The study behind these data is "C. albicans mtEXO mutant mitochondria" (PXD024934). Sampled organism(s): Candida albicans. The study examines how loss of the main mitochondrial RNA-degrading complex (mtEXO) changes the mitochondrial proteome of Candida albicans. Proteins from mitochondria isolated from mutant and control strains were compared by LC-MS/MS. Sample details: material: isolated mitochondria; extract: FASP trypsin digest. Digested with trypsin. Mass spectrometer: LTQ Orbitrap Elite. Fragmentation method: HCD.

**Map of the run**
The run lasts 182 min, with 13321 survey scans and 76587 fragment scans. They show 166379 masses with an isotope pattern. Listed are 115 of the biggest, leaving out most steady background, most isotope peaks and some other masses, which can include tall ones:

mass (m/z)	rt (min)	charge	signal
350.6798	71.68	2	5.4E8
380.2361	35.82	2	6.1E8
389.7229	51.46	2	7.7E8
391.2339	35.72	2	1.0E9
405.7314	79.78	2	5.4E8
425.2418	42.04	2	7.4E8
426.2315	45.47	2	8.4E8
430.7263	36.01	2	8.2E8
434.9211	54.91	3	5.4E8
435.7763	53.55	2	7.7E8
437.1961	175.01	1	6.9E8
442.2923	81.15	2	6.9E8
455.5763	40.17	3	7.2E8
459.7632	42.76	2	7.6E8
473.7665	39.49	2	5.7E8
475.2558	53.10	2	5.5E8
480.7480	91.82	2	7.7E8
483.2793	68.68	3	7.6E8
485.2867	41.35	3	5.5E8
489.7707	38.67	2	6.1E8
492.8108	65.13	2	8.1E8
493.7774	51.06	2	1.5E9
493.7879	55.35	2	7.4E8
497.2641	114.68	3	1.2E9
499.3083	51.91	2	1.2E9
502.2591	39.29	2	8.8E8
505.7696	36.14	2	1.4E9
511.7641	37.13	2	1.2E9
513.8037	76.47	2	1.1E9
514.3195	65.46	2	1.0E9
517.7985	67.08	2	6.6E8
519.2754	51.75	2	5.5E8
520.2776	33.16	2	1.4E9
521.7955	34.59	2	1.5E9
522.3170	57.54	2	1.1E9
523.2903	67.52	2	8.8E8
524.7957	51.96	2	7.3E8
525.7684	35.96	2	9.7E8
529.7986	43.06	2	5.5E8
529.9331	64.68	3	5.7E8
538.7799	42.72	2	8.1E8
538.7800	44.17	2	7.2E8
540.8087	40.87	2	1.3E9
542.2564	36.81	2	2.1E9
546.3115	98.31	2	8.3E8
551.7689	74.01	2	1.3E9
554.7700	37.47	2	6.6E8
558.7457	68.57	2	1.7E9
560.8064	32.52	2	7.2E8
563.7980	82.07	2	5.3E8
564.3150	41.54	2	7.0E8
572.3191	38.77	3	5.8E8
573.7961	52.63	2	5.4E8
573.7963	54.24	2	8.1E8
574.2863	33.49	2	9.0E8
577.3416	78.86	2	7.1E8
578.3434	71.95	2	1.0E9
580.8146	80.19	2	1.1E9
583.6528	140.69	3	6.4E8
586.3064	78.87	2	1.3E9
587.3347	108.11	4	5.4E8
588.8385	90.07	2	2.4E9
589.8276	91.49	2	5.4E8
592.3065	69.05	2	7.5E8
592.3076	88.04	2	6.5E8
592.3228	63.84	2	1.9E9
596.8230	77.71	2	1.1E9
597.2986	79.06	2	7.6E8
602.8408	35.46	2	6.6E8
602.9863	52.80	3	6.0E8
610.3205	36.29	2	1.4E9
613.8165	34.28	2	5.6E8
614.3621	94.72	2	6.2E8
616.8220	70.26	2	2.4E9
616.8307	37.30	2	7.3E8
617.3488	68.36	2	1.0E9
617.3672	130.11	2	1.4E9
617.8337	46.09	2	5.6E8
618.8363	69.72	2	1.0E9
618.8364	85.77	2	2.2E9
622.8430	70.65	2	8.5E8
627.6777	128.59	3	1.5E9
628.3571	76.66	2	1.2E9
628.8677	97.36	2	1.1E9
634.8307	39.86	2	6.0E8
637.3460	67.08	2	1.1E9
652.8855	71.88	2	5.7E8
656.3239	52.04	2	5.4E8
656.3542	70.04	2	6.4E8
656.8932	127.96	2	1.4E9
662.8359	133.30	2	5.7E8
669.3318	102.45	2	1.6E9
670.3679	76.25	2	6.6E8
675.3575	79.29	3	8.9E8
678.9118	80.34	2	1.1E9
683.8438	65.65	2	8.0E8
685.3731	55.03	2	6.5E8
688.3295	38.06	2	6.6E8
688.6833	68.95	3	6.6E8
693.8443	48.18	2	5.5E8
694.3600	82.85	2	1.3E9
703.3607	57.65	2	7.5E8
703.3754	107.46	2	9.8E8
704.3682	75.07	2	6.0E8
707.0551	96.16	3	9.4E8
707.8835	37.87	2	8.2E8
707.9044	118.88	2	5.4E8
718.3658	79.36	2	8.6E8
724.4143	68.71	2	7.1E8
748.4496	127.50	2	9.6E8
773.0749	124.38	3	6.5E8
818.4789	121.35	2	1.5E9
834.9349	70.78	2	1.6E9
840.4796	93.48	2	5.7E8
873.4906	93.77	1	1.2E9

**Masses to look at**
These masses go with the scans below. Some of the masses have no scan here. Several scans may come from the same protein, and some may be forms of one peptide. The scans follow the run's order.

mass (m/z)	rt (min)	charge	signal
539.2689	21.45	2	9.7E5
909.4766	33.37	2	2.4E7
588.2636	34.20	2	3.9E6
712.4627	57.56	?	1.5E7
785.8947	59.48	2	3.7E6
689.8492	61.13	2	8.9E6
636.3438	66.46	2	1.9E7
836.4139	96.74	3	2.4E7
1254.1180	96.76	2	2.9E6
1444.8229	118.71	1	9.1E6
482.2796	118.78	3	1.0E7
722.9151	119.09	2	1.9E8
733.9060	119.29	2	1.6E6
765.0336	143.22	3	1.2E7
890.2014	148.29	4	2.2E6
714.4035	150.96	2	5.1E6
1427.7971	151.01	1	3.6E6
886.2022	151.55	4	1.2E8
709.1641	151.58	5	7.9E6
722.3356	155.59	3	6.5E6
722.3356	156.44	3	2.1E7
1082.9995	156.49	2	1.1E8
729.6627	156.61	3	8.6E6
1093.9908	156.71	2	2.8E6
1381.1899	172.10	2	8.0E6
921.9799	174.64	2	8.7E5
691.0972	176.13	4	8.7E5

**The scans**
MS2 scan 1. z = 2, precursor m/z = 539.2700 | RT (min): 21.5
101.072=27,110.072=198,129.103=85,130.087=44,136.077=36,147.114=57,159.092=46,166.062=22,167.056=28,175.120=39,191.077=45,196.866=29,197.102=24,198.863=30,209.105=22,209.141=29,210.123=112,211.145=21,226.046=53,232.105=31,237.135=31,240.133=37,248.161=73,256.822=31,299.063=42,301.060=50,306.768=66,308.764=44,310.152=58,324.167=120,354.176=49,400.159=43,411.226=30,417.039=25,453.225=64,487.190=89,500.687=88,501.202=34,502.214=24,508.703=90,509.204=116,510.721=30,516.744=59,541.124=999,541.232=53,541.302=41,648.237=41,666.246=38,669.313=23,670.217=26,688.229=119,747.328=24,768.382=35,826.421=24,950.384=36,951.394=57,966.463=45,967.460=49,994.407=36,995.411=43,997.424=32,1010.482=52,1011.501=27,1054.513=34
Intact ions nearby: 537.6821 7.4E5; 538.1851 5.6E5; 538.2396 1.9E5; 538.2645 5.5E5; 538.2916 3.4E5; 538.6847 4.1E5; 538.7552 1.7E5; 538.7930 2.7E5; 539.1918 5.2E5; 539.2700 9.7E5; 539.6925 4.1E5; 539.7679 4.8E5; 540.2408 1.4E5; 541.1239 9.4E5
Assigned peaks: 147.114 y1 +K; 248.161 y2 +T; 669.313 y5 +EYE; 768.382 y6 +V; 453.225 y7(2+) +H; 310.152 b3 +TAH; 129.103 y1-H2O; 130.087 y1-NH3; 110.072 immonium H; 136.077 immonium Y
Suggested sequence: TAHVEYETK (70%)
Source protein: Elongation factor Tu (TUF1, Q5ABC3), if the peptide is right

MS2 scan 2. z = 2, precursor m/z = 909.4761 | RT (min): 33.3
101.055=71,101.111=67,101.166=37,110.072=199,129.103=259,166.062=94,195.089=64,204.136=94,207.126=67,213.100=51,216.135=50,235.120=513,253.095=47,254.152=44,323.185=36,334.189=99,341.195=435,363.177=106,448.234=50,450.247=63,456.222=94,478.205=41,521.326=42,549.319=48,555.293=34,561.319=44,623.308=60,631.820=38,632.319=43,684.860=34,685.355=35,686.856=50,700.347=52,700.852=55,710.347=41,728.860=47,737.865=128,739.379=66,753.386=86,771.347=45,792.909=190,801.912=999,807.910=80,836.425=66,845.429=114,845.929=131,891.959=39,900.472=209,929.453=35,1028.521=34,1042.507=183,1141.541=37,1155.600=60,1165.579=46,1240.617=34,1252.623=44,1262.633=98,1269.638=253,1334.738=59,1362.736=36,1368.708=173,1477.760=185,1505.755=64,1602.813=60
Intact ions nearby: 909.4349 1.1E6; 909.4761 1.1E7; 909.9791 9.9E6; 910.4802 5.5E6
Assigned peaks: no assignments
Suggested sequence: unidentified

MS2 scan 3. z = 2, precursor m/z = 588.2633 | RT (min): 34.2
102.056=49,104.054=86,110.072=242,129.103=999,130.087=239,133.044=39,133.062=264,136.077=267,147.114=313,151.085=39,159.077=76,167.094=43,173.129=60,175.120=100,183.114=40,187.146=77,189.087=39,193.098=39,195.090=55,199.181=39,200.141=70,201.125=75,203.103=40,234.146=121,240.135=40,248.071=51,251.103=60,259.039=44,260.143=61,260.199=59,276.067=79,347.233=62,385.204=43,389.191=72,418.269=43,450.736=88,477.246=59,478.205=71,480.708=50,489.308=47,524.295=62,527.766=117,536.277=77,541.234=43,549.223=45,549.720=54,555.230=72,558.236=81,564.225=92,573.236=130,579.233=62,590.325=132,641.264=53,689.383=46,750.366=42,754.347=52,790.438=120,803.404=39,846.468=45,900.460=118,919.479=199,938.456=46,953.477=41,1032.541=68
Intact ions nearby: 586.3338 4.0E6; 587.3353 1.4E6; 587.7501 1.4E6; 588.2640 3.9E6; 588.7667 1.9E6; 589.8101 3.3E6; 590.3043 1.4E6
Assigned peaks: 147.114 y1 +K; 260.199 y2 +I; 803.404 y7; 900.460 y8 +P; 450.736 y8(2+); 276.067 b2 +DC[+57.0215]; 129.103 y1-H2O; 130.087 y1-NH3; 248.071 a2; 478.205 internal PGHAD; 110.072 immonium H; 133.044 immonium C(cam); 136.077 immonium Y
Suggested sequence: DC[+57.0215]PGHADYIK (60%)
Source protein: Elongation factor Tu (TUF1, Q5ABC3), if the peptide is right

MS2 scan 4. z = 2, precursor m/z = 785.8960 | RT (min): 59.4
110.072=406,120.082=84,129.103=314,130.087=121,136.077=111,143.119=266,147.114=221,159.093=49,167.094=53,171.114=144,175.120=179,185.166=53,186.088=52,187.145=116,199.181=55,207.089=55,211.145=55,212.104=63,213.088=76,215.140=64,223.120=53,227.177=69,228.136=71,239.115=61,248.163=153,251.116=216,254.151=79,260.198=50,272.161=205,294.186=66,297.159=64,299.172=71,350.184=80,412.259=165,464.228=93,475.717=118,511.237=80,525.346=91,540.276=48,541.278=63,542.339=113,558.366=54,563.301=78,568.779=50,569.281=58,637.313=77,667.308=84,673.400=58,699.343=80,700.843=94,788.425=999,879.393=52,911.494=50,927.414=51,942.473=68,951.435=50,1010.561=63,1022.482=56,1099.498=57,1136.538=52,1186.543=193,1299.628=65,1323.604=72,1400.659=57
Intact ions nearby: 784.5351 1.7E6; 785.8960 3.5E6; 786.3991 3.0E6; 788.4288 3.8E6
Assigned peaks: 147.114 y1 +K; 248.163 y2 +T; 540.276 y4 +YE; 927.414 y7 +HVE[+21.9819]; 1099.498 y9 +TA; 1186.543 y10 +S; 1299.628 y11 +I; 1400.659 y12 +T; 700.843 y12(2+); 171.114 b2 +GI; 272.161 b3 +T; 1323.604 b12; 129.103 y1-H2O; 130.087 y1-NH3; 254.151 b3-H2O; 143.119 a2; 110.072 immonium H; 136.077 immonium Y
Suggested sequence: GITISTAHVEYETK with a sodium ion in place of a proton (+21.982 Da); the site is not settled (90%)
Source protein: Elongation factor Tu (TUF1, Q5ABC3)

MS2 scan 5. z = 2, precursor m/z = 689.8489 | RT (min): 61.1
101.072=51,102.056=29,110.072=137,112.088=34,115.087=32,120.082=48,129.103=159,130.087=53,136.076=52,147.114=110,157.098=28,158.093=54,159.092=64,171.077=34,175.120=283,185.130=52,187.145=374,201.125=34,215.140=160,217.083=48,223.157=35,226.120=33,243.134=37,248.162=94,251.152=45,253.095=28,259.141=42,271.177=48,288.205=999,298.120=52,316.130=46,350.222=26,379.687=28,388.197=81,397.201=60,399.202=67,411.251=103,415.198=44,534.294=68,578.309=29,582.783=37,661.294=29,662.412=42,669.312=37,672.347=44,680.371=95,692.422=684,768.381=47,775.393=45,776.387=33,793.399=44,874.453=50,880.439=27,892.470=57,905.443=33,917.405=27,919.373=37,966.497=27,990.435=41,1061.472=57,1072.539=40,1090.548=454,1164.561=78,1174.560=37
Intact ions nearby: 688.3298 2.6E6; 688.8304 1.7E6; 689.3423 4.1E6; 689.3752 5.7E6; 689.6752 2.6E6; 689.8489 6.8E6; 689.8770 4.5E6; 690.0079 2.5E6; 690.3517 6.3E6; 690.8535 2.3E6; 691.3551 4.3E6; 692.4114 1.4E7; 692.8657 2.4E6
Assigned peaks: 147.114 y1 +K; 248.162 y2 +T; 669.312 y5 +EYE; 768.381 y6 +V; 905.443 y7 +H; 1164.561 y10 +STA; 582.783 y10(2+); 215.140 b2 +TI; 129.103 y1-H2O; 130.087 y1-NH3; 187.145 a2; 102.056 immonium E; 110.072 immonium H; 136.076 immonium Y
Suggested sequence: TISTAHVEYETK (80%)
Source protein: Elongation factor Tu (TUF1, Q5ABC3), if the peptide is right

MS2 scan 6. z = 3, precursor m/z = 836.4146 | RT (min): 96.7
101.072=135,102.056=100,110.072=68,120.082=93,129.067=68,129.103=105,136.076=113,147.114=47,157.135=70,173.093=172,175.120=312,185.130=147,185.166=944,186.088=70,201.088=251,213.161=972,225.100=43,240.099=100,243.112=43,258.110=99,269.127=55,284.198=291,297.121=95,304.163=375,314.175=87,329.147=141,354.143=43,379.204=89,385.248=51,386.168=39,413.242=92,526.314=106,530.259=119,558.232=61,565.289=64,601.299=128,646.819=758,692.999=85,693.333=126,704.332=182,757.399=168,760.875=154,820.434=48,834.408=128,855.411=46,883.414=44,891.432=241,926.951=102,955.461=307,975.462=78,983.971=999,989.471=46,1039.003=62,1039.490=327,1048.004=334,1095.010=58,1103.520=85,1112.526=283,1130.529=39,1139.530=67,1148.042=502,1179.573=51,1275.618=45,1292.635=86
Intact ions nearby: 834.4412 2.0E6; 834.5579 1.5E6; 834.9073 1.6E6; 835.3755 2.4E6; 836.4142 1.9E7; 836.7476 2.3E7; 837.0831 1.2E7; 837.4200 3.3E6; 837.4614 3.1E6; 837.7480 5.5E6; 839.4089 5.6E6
Assigned peaks: 175.120 y1 +R; 304.163 y2 +E; 530.259 y4 +PE; 601.299 y5 +A; 757.399 y6 +R; 379.204 y6(2+); 565.289 y10(2+); 1292.635 y11 +Y; 646.819 y11(2+); 704.332 y12(2+) +D; 760.875 y13(2+) +L; 834.408 y14(2+) +F; 891.432 y15(2+) +N; 926.951 y16(2+) +A; 955.461 y17(2+) +G; 983.971 y18(2+) +G; 1048.004 y19(2+) +Q; 1112.526 y20(2+) +E; 1148.042 y21(2+) +A; 213.161 b2 +VL; 284.198 b3 +A; 413.242 b4 +E; 975.462 y18-NH3(2+); 1039.003 y19-H2O(2+); 1039.490 y19-NH3(2+); 1103.520 y20-H2O(2+); 1139.530 y21-NH3(2+); 185.166 a2; 385.248 a4; 129.067 internal GA; 157.135 internal LA-CO; 173.093 internal AE-CO; 185.130 internal LA; 186.088 internal QG; 201.088 internal AE; 240.099 internal EQ-H2O; 243.112 internal QGG; 258.110 internal EQ; 314.175 internal LAE; 329.147 internal AEQ; 386.168 internal AEQG; 101.072 immonium Q; 102.056 immonium E; 120.082 immonium F; 136.076 immonium Y
Suggested sequence: VLAEQGGANFLDYGSIDRAPEER (99%)
Source protein: Elongation factor Tu (TUF1, Q5ABC3)

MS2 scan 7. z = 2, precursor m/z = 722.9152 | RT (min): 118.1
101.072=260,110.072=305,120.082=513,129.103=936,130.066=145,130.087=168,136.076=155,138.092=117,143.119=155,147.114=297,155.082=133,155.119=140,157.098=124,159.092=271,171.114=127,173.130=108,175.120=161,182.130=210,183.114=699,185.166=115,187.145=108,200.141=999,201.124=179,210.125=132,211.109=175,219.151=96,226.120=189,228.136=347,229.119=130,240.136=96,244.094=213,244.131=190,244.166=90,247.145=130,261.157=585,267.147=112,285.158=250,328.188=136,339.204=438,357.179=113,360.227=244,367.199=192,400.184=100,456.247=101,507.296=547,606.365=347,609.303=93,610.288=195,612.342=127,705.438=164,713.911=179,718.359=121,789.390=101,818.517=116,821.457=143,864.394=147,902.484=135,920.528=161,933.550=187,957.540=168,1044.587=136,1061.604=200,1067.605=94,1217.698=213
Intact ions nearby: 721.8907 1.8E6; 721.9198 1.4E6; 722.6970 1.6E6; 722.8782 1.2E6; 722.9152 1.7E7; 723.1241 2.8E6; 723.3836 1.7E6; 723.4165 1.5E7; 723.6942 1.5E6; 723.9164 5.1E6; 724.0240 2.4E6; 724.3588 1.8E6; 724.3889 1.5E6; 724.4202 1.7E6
Assigned peaks: 147.114 y1 +K; 261.157 y2 +N; 360.227 y3 +V; 507.296 y4 +F; 606.365 y5 +V; 705.438 y6 +V; 818.517 y7 +L; 933.550 y8 +D; 1061.604 y9 +Q; 1217.698 y11 +GV; 228.136 b2 +QV; 285.158 b3 +G; 129.103 y1-H2O; 130.087 y1-NH3; 244.131 y2-NH3; 1044.587 y9-NH3; 210.125 b2-H2O; 211.109 b2-NH3; 267.147 b3-H2O; 367.199 b4-NH3; 609.303 b6-H2O; 610.288 b6-NH3; 821.457 b8-H2O; 920.528 b9-H2O; 101.072 a1; 200.141 a2; 713.911 p-H2O(2+); 157.098 internal VG; 201.124 internal DL-CO; 219.151 internal VF-CO; 229.119 internal DL; 244.094 internal QD; 247.145 internal VF; 328.188 internal DLV; 357.179 internal QDL; 400.184 internal GVQD; 456.247 internal VQDL; 120.082 immonium F
Suggested sequence: QVGVQDLVVFVNK (99%)
Source protein: Elongation factor Tu (TUF1, Q5ABC3)

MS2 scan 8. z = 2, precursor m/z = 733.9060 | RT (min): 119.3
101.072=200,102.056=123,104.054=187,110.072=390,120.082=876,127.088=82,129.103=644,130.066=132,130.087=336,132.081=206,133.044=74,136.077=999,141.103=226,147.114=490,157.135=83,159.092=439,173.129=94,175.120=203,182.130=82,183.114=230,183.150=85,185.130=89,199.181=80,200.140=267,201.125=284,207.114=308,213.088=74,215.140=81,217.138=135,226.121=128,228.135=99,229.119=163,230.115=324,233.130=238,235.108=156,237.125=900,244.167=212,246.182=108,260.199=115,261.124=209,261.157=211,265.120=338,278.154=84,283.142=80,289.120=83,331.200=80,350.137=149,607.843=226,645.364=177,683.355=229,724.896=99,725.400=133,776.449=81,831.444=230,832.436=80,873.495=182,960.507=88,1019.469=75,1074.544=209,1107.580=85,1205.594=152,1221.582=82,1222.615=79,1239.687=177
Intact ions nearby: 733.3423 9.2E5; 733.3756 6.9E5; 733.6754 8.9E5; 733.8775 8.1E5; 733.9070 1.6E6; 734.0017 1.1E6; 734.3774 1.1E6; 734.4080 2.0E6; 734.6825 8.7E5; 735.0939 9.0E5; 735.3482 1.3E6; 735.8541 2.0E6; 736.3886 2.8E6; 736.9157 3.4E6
Assigned peaks: no assignments
Suggested sequence: none found

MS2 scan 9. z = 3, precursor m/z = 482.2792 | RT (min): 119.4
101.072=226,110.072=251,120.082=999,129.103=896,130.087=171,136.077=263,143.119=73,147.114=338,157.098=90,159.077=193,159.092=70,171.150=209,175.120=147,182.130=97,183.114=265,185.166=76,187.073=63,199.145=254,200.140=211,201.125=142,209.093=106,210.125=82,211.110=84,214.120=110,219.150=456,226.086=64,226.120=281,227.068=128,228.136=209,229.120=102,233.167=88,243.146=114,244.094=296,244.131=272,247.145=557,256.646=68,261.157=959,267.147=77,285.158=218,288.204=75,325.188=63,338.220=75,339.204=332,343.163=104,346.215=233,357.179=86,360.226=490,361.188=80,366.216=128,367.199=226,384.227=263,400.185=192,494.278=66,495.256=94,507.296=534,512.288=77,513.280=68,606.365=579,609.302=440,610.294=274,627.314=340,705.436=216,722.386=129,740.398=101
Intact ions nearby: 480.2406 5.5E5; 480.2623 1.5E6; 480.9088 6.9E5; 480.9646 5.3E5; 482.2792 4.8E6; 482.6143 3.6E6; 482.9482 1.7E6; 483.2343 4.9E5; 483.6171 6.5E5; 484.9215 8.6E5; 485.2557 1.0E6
The same neutral mass as scan 7, at another charge. Recurring here: scan 7's b2, b3, y1, y2, y3, y4, y5 and y6.
Assigned peaks: 147.114 y1 +K; 261.157 y2 +N; 360.226 y3 +V; 507.296 y4 +F; 606.365 y5 +V; 705.436 y6 +V; 228.136 b2 +QV; 285.158 b3 +G; 384.227 b4 +V; 512.288 b5 +Q; 627.314 b6 +D; 740.398 b7 +L; 129.103 y1-H2O; 130.087 y1-NH3; 243.146 y2-H2O; 244.131 y2-NH3; 210.125 b2-H2O; 211.110 b2-NH3; 267.147 b3-H2O; 366.216 b4-H2O; 367.199 b4-NH3; 494.278 b5-H2O; 495.256 b5-NH3; 609.302 b6-H2O; 722.386 b7-H2O; 101.072 a1; 200.140 a2; 157.098 internal VG; 171.150 internal VV-CO; 199.145 internal VV; 201.125 internal DL-CO; 214.120 internal VN; 219.150 internal VF-CO; 229.120 internal DL; 244.094 internal QD; 247.145 internal VF; 343.163 internal VQD; 346.215 internal VVF; 357.179 internal QDL; 361.188 internal FVN; 400.185 internal GVQD; 120.082 immonium F
Suggested sequence: QVGVQDLVVFVNK (99%)
Source protein: Elongation factor Tu (TUF1, Q5ABC3)

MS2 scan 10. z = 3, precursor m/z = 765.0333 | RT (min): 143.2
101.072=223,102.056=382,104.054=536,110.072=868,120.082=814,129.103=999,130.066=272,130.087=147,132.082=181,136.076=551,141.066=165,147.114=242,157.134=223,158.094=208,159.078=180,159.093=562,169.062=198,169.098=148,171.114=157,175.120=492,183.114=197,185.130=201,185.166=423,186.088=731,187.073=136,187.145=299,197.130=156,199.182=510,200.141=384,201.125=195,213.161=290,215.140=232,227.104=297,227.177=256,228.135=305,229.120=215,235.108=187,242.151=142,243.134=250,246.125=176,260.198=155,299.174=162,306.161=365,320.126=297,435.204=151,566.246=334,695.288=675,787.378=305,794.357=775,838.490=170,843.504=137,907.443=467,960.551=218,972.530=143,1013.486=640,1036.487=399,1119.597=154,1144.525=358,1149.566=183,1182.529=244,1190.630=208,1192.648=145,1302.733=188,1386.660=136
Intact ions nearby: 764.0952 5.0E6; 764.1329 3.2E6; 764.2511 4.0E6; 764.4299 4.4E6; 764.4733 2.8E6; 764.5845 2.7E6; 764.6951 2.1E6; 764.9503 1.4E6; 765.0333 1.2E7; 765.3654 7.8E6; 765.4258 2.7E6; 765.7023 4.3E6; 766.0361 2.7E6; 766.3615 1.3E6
Assigned peaks: 175.120 y1 +R; 306.161 y2 +M; 435.204 y3 +E; 566.246 y4 +M; 695.288 y5 +E; 794.357 y6 +V; 907.443 y7 +L; 1036.487 y8 +E; 1149.566 y9 +L; 1013.486 b9; 1144.525 b10 +M; 1386.660 b12 +LE; 158.094 y1-NH3; 102.056 immonium E; 104.054 immonium M
Suggested sequence: KVDTIDDPEMLELVEMEMR (99%)
Source protein: Elongation factor Tu (TUF1, Q5ABC3)

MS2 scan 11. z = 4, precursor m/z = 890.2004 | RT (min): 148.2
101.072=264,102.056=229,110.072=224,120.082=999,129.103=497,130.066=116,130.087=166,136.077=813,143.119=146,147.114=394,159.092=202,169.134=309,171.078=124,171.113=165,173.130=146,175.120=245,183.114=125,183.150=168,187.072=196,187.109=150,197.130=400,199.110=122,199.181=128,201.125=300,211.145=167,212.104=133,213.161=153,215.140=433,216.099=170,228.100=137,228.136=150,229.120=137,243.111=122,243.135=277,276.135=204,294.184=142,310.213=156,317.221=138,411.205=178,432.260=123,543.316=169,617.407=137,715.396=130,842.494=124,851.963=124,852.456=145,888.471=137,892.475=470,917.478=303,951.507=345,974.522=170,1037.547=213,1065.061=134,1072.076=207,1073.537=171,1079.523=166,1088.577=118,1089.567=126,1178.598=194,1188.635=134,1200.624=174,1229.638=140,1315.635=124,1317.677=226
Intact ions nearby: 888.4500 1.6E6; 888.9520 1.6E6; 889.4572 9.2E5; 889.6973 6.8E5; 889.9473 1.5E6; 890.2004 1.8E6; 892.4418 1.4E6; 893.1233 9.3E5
Assigned peaks: 147.114 y1 +K; 317.221 y3 +IG; 543.316 y5 +PE; 851.963 y16(2+); 917.478 y17(2+) +M; 1072.076 y20(2+) +PVI; 243.135 b2 +EL; 129.103 y1-H2O; 130.087 y1-NH3; 187.109 y2-NH3; 102.056 a1; 215.140 a2; 216.099 internal GSA; 310.213 internal PVI; 120.082 immonium F; 136.077 immonium Y
Suggested sequence: ELLSTYGFDGDNTPVIMGSALM[+15.9949]ALEDKKPEIGK picked at isotope +2 (55%)
Source protein: Elongation factor Tu (TUF1, Q5ABC3), if the peptide is right

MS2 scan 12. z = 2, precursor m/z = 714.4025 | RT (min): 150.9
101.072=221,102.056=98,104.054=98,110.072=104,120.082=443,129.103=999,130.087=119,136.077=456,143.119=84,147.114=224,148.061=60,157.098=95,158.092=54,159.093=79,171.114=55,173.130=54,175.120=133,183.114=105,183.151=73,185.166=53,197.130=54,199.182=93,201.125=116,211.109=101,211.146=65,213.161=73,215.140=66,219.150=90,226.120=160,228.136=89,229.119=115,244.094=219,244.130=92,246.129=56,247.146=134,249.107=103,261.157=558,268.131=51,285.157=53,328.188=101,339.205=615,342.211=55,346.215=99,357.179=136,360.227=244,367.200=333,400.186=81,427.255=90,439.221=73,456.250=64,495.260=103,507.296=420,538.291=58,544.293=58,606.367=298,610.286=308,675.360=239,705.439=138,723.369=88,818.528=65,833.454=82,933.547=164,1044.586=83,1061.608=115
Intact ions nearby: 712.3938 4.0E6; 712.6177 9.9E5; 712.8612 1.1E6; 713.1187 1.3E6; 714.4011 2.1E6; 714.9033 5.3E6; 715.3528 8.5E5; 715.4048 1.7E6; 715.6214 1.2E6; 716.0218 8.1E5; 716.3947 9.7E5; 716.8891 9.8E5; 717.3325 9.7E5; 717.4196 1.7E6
Against scan 9, this peptide measures about 17.03 Da lighter. Shared peaks include that scan's y1, y2, y3, y4, y5 and y6. Shifted by that mass: that scan's b2 to 211.109, b3 to 268.131, b4 to 367.200, b5 to 495.260, b6 to 610.286.
Assigned peaks: 147.114 y1 +K; 261.157 y2 +N; 360.227 y3 +V; 507.296 y4 +F; 606.367 y5 +V; 705.439 y6 +V; 933.547 y8 +DL; 1061.608 y9 +Q; 211.109 b2 +[-17.0265]-QV; 268.131 b3 +G; 367.200 b4 +V; 495.260 b5 +Q; 610.286 b6 +D; 723.369 b7 +L; 129.103 y1-H2O; 130.087 y1-NH3; 244.130 y2-NH3; 1044.586 y9-NH3; 183.114 a2; 339.205 a4; 157.098 internal VG; 185.166 internal LV-CO; 201.125 internal DL-CO; 213.161 internal LV; 219.150 internal VF-CO; 228.136 internal VQ; 229.119 internal DL; 244.094 internal QD; 247.146 internal VF; 285.157 internal GVQ; 328.188 internal DLV; 346.215 internal VVF; 357.179 internal QDL; 400.186 internal GVQD; 427.255 internal DLVV; 456.250 internal VQDL; 101.072 immonium Q; 120.082 immonium F
Suggested sequence: [-17.0265]-QVGVQDLVVFVNK (99%)
Source protein: Elongation factor Tu (TUF1, Q5ABC3)

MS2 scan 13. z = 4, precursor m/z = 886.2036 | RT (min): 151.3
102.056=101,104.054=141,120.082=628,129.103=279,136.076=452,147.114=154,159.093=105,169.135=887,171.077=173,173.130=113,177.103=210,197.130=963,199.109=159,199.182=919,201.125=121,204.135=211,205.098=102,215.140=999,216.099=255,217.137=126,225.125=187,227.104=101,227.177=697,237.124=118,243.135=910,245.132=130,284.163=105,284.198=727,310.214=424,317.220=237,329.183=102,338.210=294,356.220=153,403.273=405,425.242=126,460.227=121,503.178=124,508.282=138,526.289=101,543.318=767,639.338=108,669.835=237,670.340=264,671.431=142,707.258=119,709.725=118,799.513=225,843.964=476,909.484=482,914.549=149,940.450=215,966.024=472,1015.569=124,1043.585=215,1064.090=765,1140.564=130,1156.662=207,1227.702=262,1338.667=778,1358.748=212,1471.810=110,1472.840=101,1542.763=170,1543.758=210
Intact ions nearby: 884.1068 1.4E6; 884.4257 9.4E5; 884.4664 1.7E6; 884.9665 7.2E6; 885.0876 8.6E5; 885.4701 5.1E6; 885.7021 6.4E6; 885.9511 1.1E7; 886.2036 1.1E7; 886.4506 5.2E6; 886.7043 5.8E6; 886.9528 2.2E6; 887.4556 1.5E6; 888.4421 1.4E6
Assigned peaks: 147.114 y1 +K; 204.135 y2 +G; 317.220 y3 +I; 543.318 y5 +PE; 799.513 y7 +KK; 1043.585 y9 +ED; 1156.662 y10 +L; 1227.702 y11 +A; 1358.748 y12 +M; 843.964 y16(2+); 909.484 y17(2+) +M; 966.024 y18(2+) +I; 1015.569 y19(2+) +V; 1064.090 y20(2+) +P; 709.725 y20(3+); 243.135 b2 +EL; 356.220 b3 +L; 129.103 y1-H2O; 225.125 b2-H2O; 338.210 b3-H2O; 425.242 b4-H2O; 526.289 b5-H2O; 102.056 a1; 215.140 a2; 169.135 internal PV-CO; 173.130 internal LS-CO; 177.103 internal GF-CO; 197.130 internal PV; 199.109 internal TP; 199.182 internal LL-CO; 201.125 internal LS; 205.098 internal GF; 216.099 internal NT; 217.137 internal IM-CO; 227.104 internal PE; 227.177 internal LL; 245.132 internal IM; 310.214 internal PVI; 329.183 internal GSAL; 104.054 immonium M; 120.082 immonium F; 136.076 immonium Y
Suggested sequence: ELLSTYGFDGDNTPVIMGSALMALEDKKPEIGK picked at isotope +2 (95%)
Source protein: Elongation factor Tu (TUF1, Q5ABC3)

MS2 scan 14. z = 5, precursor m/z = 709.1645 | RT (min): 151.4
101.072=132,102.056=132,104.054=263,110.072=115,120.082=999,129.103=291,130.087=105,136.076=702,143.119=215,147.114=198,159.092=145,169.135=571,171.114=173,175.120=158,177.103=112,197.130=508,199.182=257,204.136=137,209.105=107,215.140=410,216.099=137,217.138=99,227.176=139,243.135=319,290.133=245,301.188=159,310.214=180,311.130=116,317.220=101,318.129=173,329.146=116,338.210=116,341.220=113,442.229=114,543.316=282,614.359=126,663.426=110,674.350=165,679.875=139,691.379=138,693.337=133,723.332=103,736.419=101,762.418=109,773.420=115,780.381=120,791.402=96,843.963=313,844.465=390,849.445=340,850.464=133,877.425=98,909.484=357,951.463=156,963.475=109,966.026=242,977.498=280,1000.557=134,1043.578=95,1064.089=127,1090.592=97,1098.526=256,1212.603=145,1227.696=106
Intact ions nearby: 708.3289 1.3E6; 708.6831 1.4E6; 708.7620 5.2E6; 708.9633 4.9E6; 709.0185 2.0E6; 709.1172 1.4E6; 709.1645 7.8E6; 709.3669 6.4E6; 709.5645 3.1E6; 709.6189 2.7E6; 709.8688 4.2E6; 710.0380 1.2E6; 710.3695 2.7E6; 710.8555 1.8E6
Assigned peaks: 147.114 y1 +K; 204.136 y2 +G; 317.220 y3 +I; 543.316 y5 +PE; 1043.578 y9; 1227.696 y11 +AL; 614.359 y11(2+); 679.875 y12(2+) +M; 736.419 y13(2+) +L; 843.963 y16(2+) +GSA; 909.484 y17(2+) +M; 966.026 y18(2+) +I; 1064.089 y20(2+) +PV; 243.135 b2 +EL; 129.103 y1-H2O; 130.087 y1-NH3; 338.210 b3-H2O; 102.056 a1; 215.140 a2; 143.119 internal IG-CO; 169.135 internal PV-CO; 171.114 internal IG; 197.130 internal PV; 199.182 internal LL-CO; 216.099 internal NT; 227.176 internal LL; 310.214 internal PVI; 104.054 immonium M; 120.082 immonium F; 136.076 immonium Y; 844.465 y16(2+)+i
Suggested sequence: ELLSTYGFDGDNTPVIMGSALMALEDKKPEIGK picked at isotope +2 (85%)
Source protein: Elongation factor Tu (TUF1, Q5ABC3)

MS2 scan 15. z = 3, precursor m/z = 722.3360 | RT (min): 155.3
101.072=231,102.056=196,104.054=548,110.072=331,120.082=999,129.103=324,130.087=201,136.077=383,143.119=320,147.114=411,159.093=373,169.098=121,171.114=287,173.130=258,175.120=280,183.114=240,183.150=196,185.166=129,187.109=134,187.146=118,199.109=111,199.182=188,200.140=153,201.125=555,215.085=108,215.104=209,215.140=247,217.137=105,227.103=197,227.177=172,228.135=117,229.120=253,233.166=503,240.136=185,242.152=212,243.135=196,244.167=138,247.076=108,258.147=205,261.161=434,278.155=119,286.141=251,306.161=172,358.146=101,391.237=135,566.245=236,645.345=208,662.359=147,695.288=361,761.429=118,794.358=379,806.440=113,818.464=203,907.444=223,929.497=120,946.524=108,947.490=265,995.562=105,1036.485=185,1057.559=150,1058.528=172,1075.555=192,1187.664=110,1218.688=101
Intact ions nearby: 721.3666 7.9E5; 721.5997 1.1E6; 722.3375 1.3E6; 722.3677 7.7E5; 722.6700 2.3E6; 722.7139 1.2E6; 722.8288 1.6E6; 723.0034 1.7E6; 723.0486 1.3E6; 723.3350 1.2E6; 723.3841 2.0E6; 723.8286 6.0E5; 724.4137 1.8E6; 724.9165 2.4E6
Against scan 10, the neutral mass is about 128.09 Da lighter. Shared peaks include that scan's y1, y2, y4, y5, y6, y7 and y8.
Assigned peaks: 175.120 y1 +R; 306.161 y2 +M; 566.245 y4 +ME; 695.288 y5 +E; 794.358 y6 +V; 907.444 y7 +L; 1036.485 y8 +E; 215.104 b2 +VD; 187.109 a2; 102.056 immonium E; 104.054 immonium M
Suggested sequence: VDTIDDPEMLELVEMEMR (90%)
Source protein: Elongation factor Tu (TUF1, Q5ABC3)

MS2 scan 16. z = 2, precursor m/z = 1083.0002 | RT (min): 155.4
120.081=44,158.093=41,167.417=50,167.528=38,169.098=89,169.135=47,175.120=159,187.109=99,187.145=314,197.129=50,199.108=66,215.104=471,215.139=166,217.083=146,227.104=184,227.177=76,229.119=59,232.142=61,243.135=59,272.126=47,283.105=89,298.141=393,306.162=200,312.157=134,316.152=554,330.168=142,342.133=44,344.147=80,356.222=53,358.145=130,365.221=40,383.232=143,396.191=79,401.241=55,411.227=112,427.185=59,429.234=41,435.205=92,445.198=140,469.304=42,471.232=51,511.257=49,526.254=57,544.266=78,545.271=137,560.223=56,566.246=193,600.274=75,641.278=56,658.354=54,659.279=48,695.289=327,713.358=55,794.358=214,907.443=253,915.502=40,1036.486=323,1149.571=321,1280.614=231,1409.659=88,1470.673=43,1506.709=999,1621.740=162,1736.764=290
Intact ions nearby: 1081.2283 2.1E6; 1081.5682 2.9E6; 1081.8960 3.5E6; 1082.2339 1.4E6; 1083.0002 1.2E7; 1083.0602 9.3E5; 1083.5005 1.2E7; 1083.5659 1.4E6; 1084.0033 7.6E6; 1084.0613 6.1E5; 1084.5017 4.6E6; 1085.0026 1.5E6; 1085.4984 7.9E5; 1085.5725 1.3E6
Same neutral mass as scan 15, at another charge and at about the same time. Shared peaks include scan 15's b2, y1, y2, y4, y5, y6, y7 and y8.
Assigned peaks: 175.120 y1 +R; 306.162 y2 +M; 435.205 y3 +E; 566.246 y4 +M; 695.289 y5 +E; 794.358 y6 +V; 907.443 y7 +L; 1036.486 y8 +E; 1149.571 y9 +L; 1280.614 y10 +M; 1409.659 y11 +E; 1506.709 y12 +P; 1621.740 y13 +D; 1736.764 y14 +D; 215.104 b2 +VD; 316.152 b3 +T; 429.234 b4 +I; 544.266 b5 +D; 158.093 y1-NH3; 298.141 b3-H2O; 411.227 b4-H2O; 526.254 b5-H2O; 641.278 b6-H2O; 187.109 a2; 401.241 a4; 187.145 internal TI-CO; 197.129 internal TI-H2O; 199.108 internal PE-CO; 215.139 internal TI; 217.083 internal DT; 227.104 internal PE; 229.119 internal ID; 243.135 internal LE; 312.157 internal DTI-H2O; 330.168 internal DTI; 342.133 internal DPE; 344.147 internal IDD; 356.222 internal LEL; 358.145 internal PEM; 445.198 internal DTID; 471.232 internal PEML; 600.274 internal PEMLE; 713.358 internal PEMLEL
Suggested sequence: VDTIDDPEMLELVEMEMR (99%)
Source protein: Elongation factor Tu (TUF1, Q5ABC3)

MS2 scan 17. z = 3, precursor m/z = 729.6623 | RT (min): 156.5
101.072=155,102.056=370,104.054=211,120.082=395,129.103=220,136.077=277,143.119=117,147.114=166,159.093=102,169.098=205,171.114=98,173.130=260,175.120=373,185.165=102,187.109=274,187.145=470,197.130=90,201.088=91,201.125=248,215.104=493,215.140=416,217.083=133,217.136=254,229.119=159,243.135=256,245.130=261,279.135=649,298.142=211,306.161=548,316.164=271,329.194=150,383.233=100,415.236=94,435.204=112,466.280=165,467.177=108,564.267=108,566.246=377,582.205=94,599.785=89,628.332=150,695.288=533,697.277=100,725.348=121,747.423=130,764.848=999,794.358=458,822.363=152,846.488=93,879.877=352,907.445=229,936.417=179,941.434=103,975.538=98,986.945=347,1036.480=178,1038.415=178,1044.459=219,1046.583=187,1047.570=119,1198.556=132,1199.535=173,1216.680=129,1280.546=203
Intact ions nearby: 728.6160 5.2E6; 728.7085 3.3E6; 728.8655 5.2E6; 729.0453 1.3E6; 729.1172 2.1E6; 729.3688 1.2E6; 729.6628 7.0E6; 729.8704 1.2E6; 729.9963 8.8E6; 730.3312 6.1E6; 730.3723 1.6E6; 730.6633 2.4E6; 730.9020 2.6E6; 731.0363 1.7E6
Against scan 15, the neutral mass is about 21.98 Da heavier. Shared peaks include scan 15's b2, y1, y2, y4, y5, y6, y7 and y8.
Assigned peaks: 175.120 y1 +R; 306.161 y2 +M; 435.204 y3 +E; 566.246 y4 +M; 695.288 y5 +E; 794.358 y6 +V; 907.445 y7 +L; 1036.480 y8 +E; 822.363 y13(2+); 879.877 y14(2+) +D; 936.417 y15(2+) +I; 986.945 y16(2+) +T; 1044.459 y17(2+) +D; 215.104 b2 +VD; 1038.415 b9; 1280.546 b11 +LE; 298.142 b3-H2O; 187.109 a2; 467.177 internal TIDD[+21.9819]; 102.056 immonium E; 104.054 immonium M
Suggested sequence: VDTIDDPEMLELVEMEMR + a sodium ion in place of a proton (+21.982 Da) (site open) (90%)
Source protein: Elongation factor Tu (TUF1, Q5ABC3)

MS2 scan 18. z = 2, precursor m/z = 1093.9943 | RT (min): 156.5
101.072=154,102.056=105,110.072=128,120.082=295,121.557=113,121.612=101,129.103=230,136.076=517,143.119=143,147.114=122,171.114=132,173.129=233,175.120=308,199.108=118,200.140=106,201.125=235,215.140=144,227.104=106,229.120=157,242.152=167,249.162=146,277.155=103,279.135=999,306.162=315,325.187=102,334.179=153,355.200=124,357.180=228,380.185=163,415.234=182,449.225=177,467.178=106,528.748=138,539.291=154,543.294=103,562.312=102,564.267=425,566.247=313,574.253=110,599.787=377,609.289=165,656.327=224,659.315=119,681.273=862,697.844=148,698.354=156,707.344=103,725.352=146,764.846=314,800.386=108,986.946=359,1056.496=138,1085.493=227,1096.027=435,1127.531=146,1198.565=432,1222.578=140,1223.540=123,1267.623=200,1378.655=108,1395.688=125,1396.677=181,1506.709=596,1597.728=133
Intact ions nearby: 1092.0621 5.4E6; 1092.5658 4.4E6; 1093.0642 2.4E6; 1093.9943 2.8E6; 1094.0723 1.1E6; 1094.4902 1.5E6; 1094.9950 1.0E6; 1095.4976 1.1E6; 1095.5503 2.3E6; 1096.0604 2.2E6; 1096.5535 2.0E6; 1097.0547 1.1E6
Assigned peaks: no assignments
Suggested sequence: not identified

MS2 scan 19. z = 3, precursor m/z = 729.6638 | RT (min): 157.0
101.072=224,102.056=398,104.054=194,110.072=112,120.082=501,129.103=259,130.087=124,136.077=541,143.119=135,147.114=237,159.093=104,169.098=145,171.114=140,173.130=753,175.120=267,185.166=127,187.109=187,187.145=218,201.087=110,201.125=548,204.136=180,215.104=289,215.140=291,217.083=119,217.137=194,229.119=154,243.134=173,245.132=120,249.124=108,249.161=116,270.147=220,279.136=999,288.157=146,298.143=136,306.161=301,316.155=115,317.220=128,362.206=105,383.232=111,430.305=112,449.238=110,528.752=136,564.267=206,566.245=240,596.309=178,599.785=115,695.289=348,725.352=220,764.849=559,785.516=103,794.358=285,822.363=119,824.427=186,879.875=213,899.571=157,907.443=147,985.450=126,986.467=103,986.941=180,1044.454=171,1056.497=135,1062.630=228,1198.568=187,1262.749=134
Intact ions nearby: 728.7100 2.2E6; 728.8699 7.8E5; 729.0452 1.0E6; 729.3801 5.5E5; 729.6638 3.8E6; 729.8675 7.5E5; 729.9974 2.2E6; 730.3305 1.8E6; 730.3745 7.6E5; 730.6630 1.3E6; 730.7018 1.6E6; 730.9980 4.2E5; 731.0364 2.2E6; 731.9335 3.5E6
The same precursor as scan 17. The peaks in common include scan 17's y4, y5, y6, y7, y13(2+), y14(2+), y16(2+) and y17(2+).
Assigned peaks: 175.120 y1 +R; 306.161 y2 +M; 566.245 y4 +ME; 695.289 y5 +E; 794.358 y6 +V; 907.443 y7 +L; 822.363 y13(2+); 879.875 y14(2+) +D; 986.941 y16(2+) +TI; 1044.454 y17(2+) +D; 215.104 b2 +VD; 316.155 b3 +T; 298.143 b3-H2O; 187.109 a2; 288.157 a3; 102.056 immonium E; 104.054 immonium M
Suggested sequence: VDTIDDPEMLELVEMEMR, carrying a sodium ion in place of a proton (+21.982 Da) at an undetermined site (90%)
Source protein: Elongation factor Tu (TUF1, Q5ABC3)

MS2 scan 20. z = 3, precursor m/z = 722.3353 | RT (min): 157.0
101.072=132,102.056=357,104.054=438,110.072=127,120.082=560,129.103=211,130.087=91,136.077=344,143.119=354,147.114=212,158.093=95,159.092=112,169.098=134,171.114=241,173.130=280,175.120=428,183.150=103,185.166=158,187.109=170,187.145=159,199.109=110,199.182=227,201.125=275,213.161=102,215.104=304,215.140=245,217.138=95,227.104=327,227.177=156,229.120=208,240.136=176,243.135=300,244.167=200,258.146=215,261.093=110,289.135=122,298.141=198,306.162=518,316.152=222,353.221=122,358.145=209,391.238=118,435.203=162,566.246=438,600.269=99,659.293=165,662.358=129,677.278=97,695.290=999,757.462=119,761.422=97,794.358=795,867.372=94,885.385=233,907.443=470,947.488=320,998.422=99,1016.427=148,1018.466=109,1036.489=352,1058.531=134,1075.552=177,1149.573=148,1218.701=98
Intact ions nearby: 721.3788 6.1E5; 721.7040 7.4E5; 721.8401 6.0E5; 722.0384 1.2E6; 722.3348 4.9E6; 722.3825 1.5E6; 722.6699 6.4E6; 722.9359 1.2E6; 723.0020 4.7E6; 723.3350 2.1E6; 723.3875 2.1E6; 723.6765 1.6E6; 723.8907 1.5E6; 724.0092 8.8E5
Same neutral mass as scan 16, at another charge, but 2 min later. The peaks in common include that scan's y2, y3, y4, y5, y6, y7, y8 and y9.
Assigned peaks: 175.120 y1 +R; 306.162 y2 +M; 435.203 y3 +E; 566.246 y4 +M; 695.290 y5 +E; 794.358 y6 +V; 907.443 y7 +L; 1036.489 y8 +E; 1149.573 y9 +L; 215.104 b2 +VD; 316.152 b3 +T; 659.293 b6 +IDD; 885.385 b8 +PE; 1016.427 b9 +M; 158.093 y1-NH3; 289.135 y2-NH3; 677.278 y5-H2O; 298.141 b3-H2O; 867.372 b8-H2O; 998.422 b9-H2O; 187.109 a2; 185.166 internal LV-CO; 187.145 internal TI-CO; 199.109 internal PE-CO; 201.125 internal ID-CO; 213.161 internal LV; 215.140 internal TI; 227.104 internal PE; 229.120 internal ID; 243.135 internal LE; 261.093 internal EM; 358.145 internal PEM; 600.269 internal PEMLE; 102.056 immonium E; 104.054 immonium M
Suggested sequence: VDTIDDPEMLELVEMEMR (99%)
Source protein: Elongation factor Tu (TUF1, Q5ABC3)

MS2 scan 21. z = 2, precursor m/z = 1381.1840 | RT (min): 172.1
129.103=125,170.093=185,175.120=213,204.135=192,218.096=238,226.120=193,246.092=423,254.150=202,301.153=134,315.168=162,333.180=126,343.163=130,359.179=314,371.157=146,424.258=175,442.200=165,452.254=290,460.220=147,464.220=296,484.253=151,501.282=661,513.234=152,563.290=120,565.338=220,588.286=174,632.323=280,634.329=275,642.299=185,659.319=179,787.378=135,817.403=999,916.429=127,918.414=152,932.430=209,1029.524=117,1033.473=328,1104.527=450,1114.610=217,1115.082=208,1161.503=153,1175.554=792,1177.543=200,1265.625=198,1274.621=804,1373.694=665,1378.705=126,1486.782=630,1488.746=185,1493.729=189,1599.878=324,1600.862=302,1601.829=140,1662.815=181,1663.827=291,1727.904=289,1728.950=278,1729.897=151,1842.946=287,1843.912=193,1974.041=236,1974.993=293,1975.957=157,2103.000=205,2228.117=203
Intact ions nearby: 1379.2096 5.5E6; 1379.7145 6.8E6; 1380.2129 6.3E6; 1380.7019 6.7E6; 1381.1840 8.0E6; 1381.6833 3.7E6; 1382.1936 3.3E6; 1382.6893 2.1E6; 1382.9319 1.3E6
Assigned peaks: 175.120 y1 +R; 501.282 y4 +PQT; 632.323 y5 +M; 817.403 y7 +GQ; 932.430 y8 +D; 1033.473 y9 +T; 1104.527 y10 +A; 1175.554 y11 +A; 1274.621 y12 +V; 1373.694 y13 +V; 1486.782 y14 +I; 1599.878 y15 +I; 1842.946 y18 +DGA; 246.092 b2 +NM; 359.179 b3 +I; 460.220 b4 +T; 588.286 b6 +GA; 659.319 b7 +A; 787.378 b8 +Q; 918.414 b9 +M; 1161.503 b12 +DGA; 1727.904 b18; 484.253 y4-NH3; 642.299 b7-NH3; 218.096 a2; 226.120 internal PQ; 301.153 internal TGAA
Suggested sequence: NMITGAAQMDGAIIVVAATDGQMPQTR picked at isotope +1 (99%)
Source protein: Elongation factor Tu (TUF1, Q5ABC3)

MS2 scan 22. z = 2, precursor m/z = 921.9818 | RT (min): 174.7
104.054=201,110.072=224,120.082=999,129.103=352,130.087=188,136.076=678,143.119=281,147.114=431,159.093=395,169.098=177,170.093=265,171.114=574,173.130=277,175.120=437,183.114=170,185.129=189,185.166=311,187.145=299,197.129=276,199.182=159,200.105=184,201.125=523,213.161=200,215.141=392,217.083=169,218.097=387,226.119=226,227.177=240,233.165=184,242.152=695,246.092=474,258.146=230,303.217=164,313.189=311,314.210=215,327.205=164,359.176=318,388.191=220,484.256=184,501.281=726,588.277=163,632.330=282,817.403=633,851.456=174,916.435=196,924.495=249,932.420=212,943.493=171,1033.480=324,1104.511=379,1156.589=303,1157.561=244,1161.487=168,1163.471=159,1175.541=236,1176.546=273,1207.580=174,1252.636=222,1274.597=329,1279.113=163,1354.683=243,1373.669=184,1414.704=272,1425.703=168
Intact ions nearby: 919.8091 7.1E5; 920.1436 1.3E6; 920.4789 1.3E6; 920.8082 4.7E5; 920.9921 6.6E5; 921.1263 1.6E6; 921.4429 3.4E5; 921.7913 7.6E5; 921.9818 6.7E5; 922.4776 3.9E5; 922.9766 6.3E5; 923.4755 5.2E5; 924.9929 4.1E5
Assigned peaks: 175.120 y1 +R; 501.281 y4 +PQT; 632.330 y5 +M; 817.403 y7 +GQ; 932.420 y8 +D; 1033.480 y9 +T; 1104.511 y10 +A; 1175.541 y11 +A; 588.277 y11(2+); 1274.597 y12 +V; 1373.669 y13 +V; 484.256 y4-NH3; 242.152 internal GAI; 104.054 immonium M; 1176.546 y11+i
Suggested sequence: DGAIIVVAATDGQMPQTR (99%)
Source protein: Elongation factor Tu (TUF1, Q5ABC3)

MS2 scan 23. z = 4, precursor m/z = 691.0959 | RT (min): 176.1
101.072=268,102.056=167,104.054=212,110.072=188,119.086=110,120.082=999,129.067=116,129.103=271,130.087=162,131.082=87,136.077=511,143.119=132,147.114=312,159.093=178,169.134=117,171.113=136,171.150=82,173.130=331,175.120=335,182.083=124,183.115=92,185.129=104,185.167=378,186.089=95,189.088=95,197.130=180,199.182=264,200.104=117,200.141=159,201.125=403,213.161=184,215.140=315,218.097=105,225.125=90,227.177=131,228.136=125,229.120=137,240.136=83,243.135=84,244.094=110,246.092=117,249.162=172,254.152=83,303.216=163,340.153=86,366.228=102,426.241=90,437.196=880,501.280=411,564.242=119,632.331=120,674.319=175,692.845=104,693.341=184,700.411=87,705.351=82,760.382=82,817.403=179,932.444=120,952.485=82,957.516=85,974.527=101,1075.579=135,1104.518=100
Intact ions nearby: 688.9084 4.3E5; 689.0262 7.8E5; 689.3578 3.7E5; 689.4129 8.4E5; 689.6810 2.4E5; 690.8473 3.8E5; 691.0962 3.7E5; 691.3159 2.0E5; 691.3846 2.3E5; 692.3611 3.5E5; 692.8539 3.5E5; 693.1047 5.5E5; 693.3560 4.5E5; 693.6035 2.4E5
Assigned peaks: 175.120 y1 +R; 501.280 y4 +PQT; 760.382 y6 +QM; 817.403 y7 +G; 1104.518 y10 +ATD; 246.092 b2 +NM; 218.097 a2; 101.072 immonium Q; 104.054 immonium M
Suggested sequence: NMITGAAQMDGAIIVVAATDGQMPQTR picked at isotope +1 (60%)
Source protein: Elongation factor Tu (TUF1, Q5ABC3), if the peptide is right

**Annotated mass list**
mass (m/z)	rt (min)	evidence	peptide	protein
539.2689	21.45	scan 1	TAHVEYETK (uncertain)	TUF1, if the peptide is right
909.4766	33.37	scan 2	unassigned	-
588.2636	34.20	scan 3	DC[+57.0215]PGHADYIK (uncertain)	TUF1, if the peptide is right
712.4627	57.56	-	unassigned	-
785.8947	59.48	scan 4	GITISTAHVEYETK with a sodium ion in place of a proton (+21.982 Da); the site is not settled	TUF1
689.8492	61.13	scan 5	TISTAHVEYETK (uncertain)	TUF1, if the peptide is right
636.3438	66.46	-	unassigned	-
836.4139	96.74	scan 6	VLAEQGGANFLDYGSIDRAPEER	TUF1
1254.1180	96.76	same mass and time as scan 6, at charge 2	VLAEQGGANFLDYGSIDRAPEER	TUF1
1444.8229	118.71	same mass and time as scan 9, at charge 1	QVGVQDLVVFVNK	TUF1
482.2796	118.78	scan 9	QVGVQDLVVFVNK	TUF1
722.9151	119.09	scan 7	QVGVQDLVVFVNK	TUF1
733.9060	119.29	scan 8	unassigned	-
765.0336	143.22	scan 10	KVDTIDDPEMLELVEMEMR	TUF1
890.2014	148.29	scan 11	ELLSTYGFDGDNTPVIMGSALM[+15.9949]ALEDKKPEIGK picked at isotope +2 (uncertain)	TUF1, if the peptide is right
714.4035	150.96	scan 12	[-17.0265]-QVGVQDLVVFVNK	TUF1
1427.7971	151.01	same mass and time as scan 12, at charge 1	[-17.0265]-QVGVQDLVVFVNK	TUF1
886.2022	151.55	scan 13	ELLSTYGFDGDNTPVIMGSALMALEDKKPEIGK picked at isotope +2	TUF1
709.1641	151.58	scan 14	ELLSTYGFDGDNTPVIMGSALMALEDKKPEIGK picked at isotope +2	TUF1
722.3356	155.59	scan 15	VDTIDDPEMLELVEMEMR	TUF1
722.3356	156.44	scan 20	VDTIDDPEMLELVEMEMR	TUF1
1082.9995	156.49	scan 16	VDTIDDPEMLELVEMEMR	TUF1
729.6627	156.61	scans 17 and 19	VDTIDDPEMLELVEMEMR plus a sodium ion in place of a proton (+21.982 Da), site not determined	TUF1
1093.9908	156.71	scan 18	unassigned	-
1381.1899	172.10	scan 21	NMITGAAQMDGAIIVVAATDGQMPQTR picked at isotope +1	TUF1
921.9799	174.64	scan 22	DGAIIVVAATDGQMPQTR	TUF1
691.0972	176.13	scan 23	NMITGAAQMDGAIIVVAATDGQMPQTR picked at isotope +1 (uncertain)	TUF1, if the peptide is right

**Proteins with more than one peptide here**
- Scans 4, 6, 7, 9, 10, 12, 13, 14, 15, 16, 17, 19, 20, 21 and 22: 8 peptides of Elongation factor Tu (TUF1, Q5ABC3). These scans cover residues 59-81, 84-97, 115-141 and 149-212 of its 426 residues. Scans 1, 3, 5, 11 and 23 may belong here too.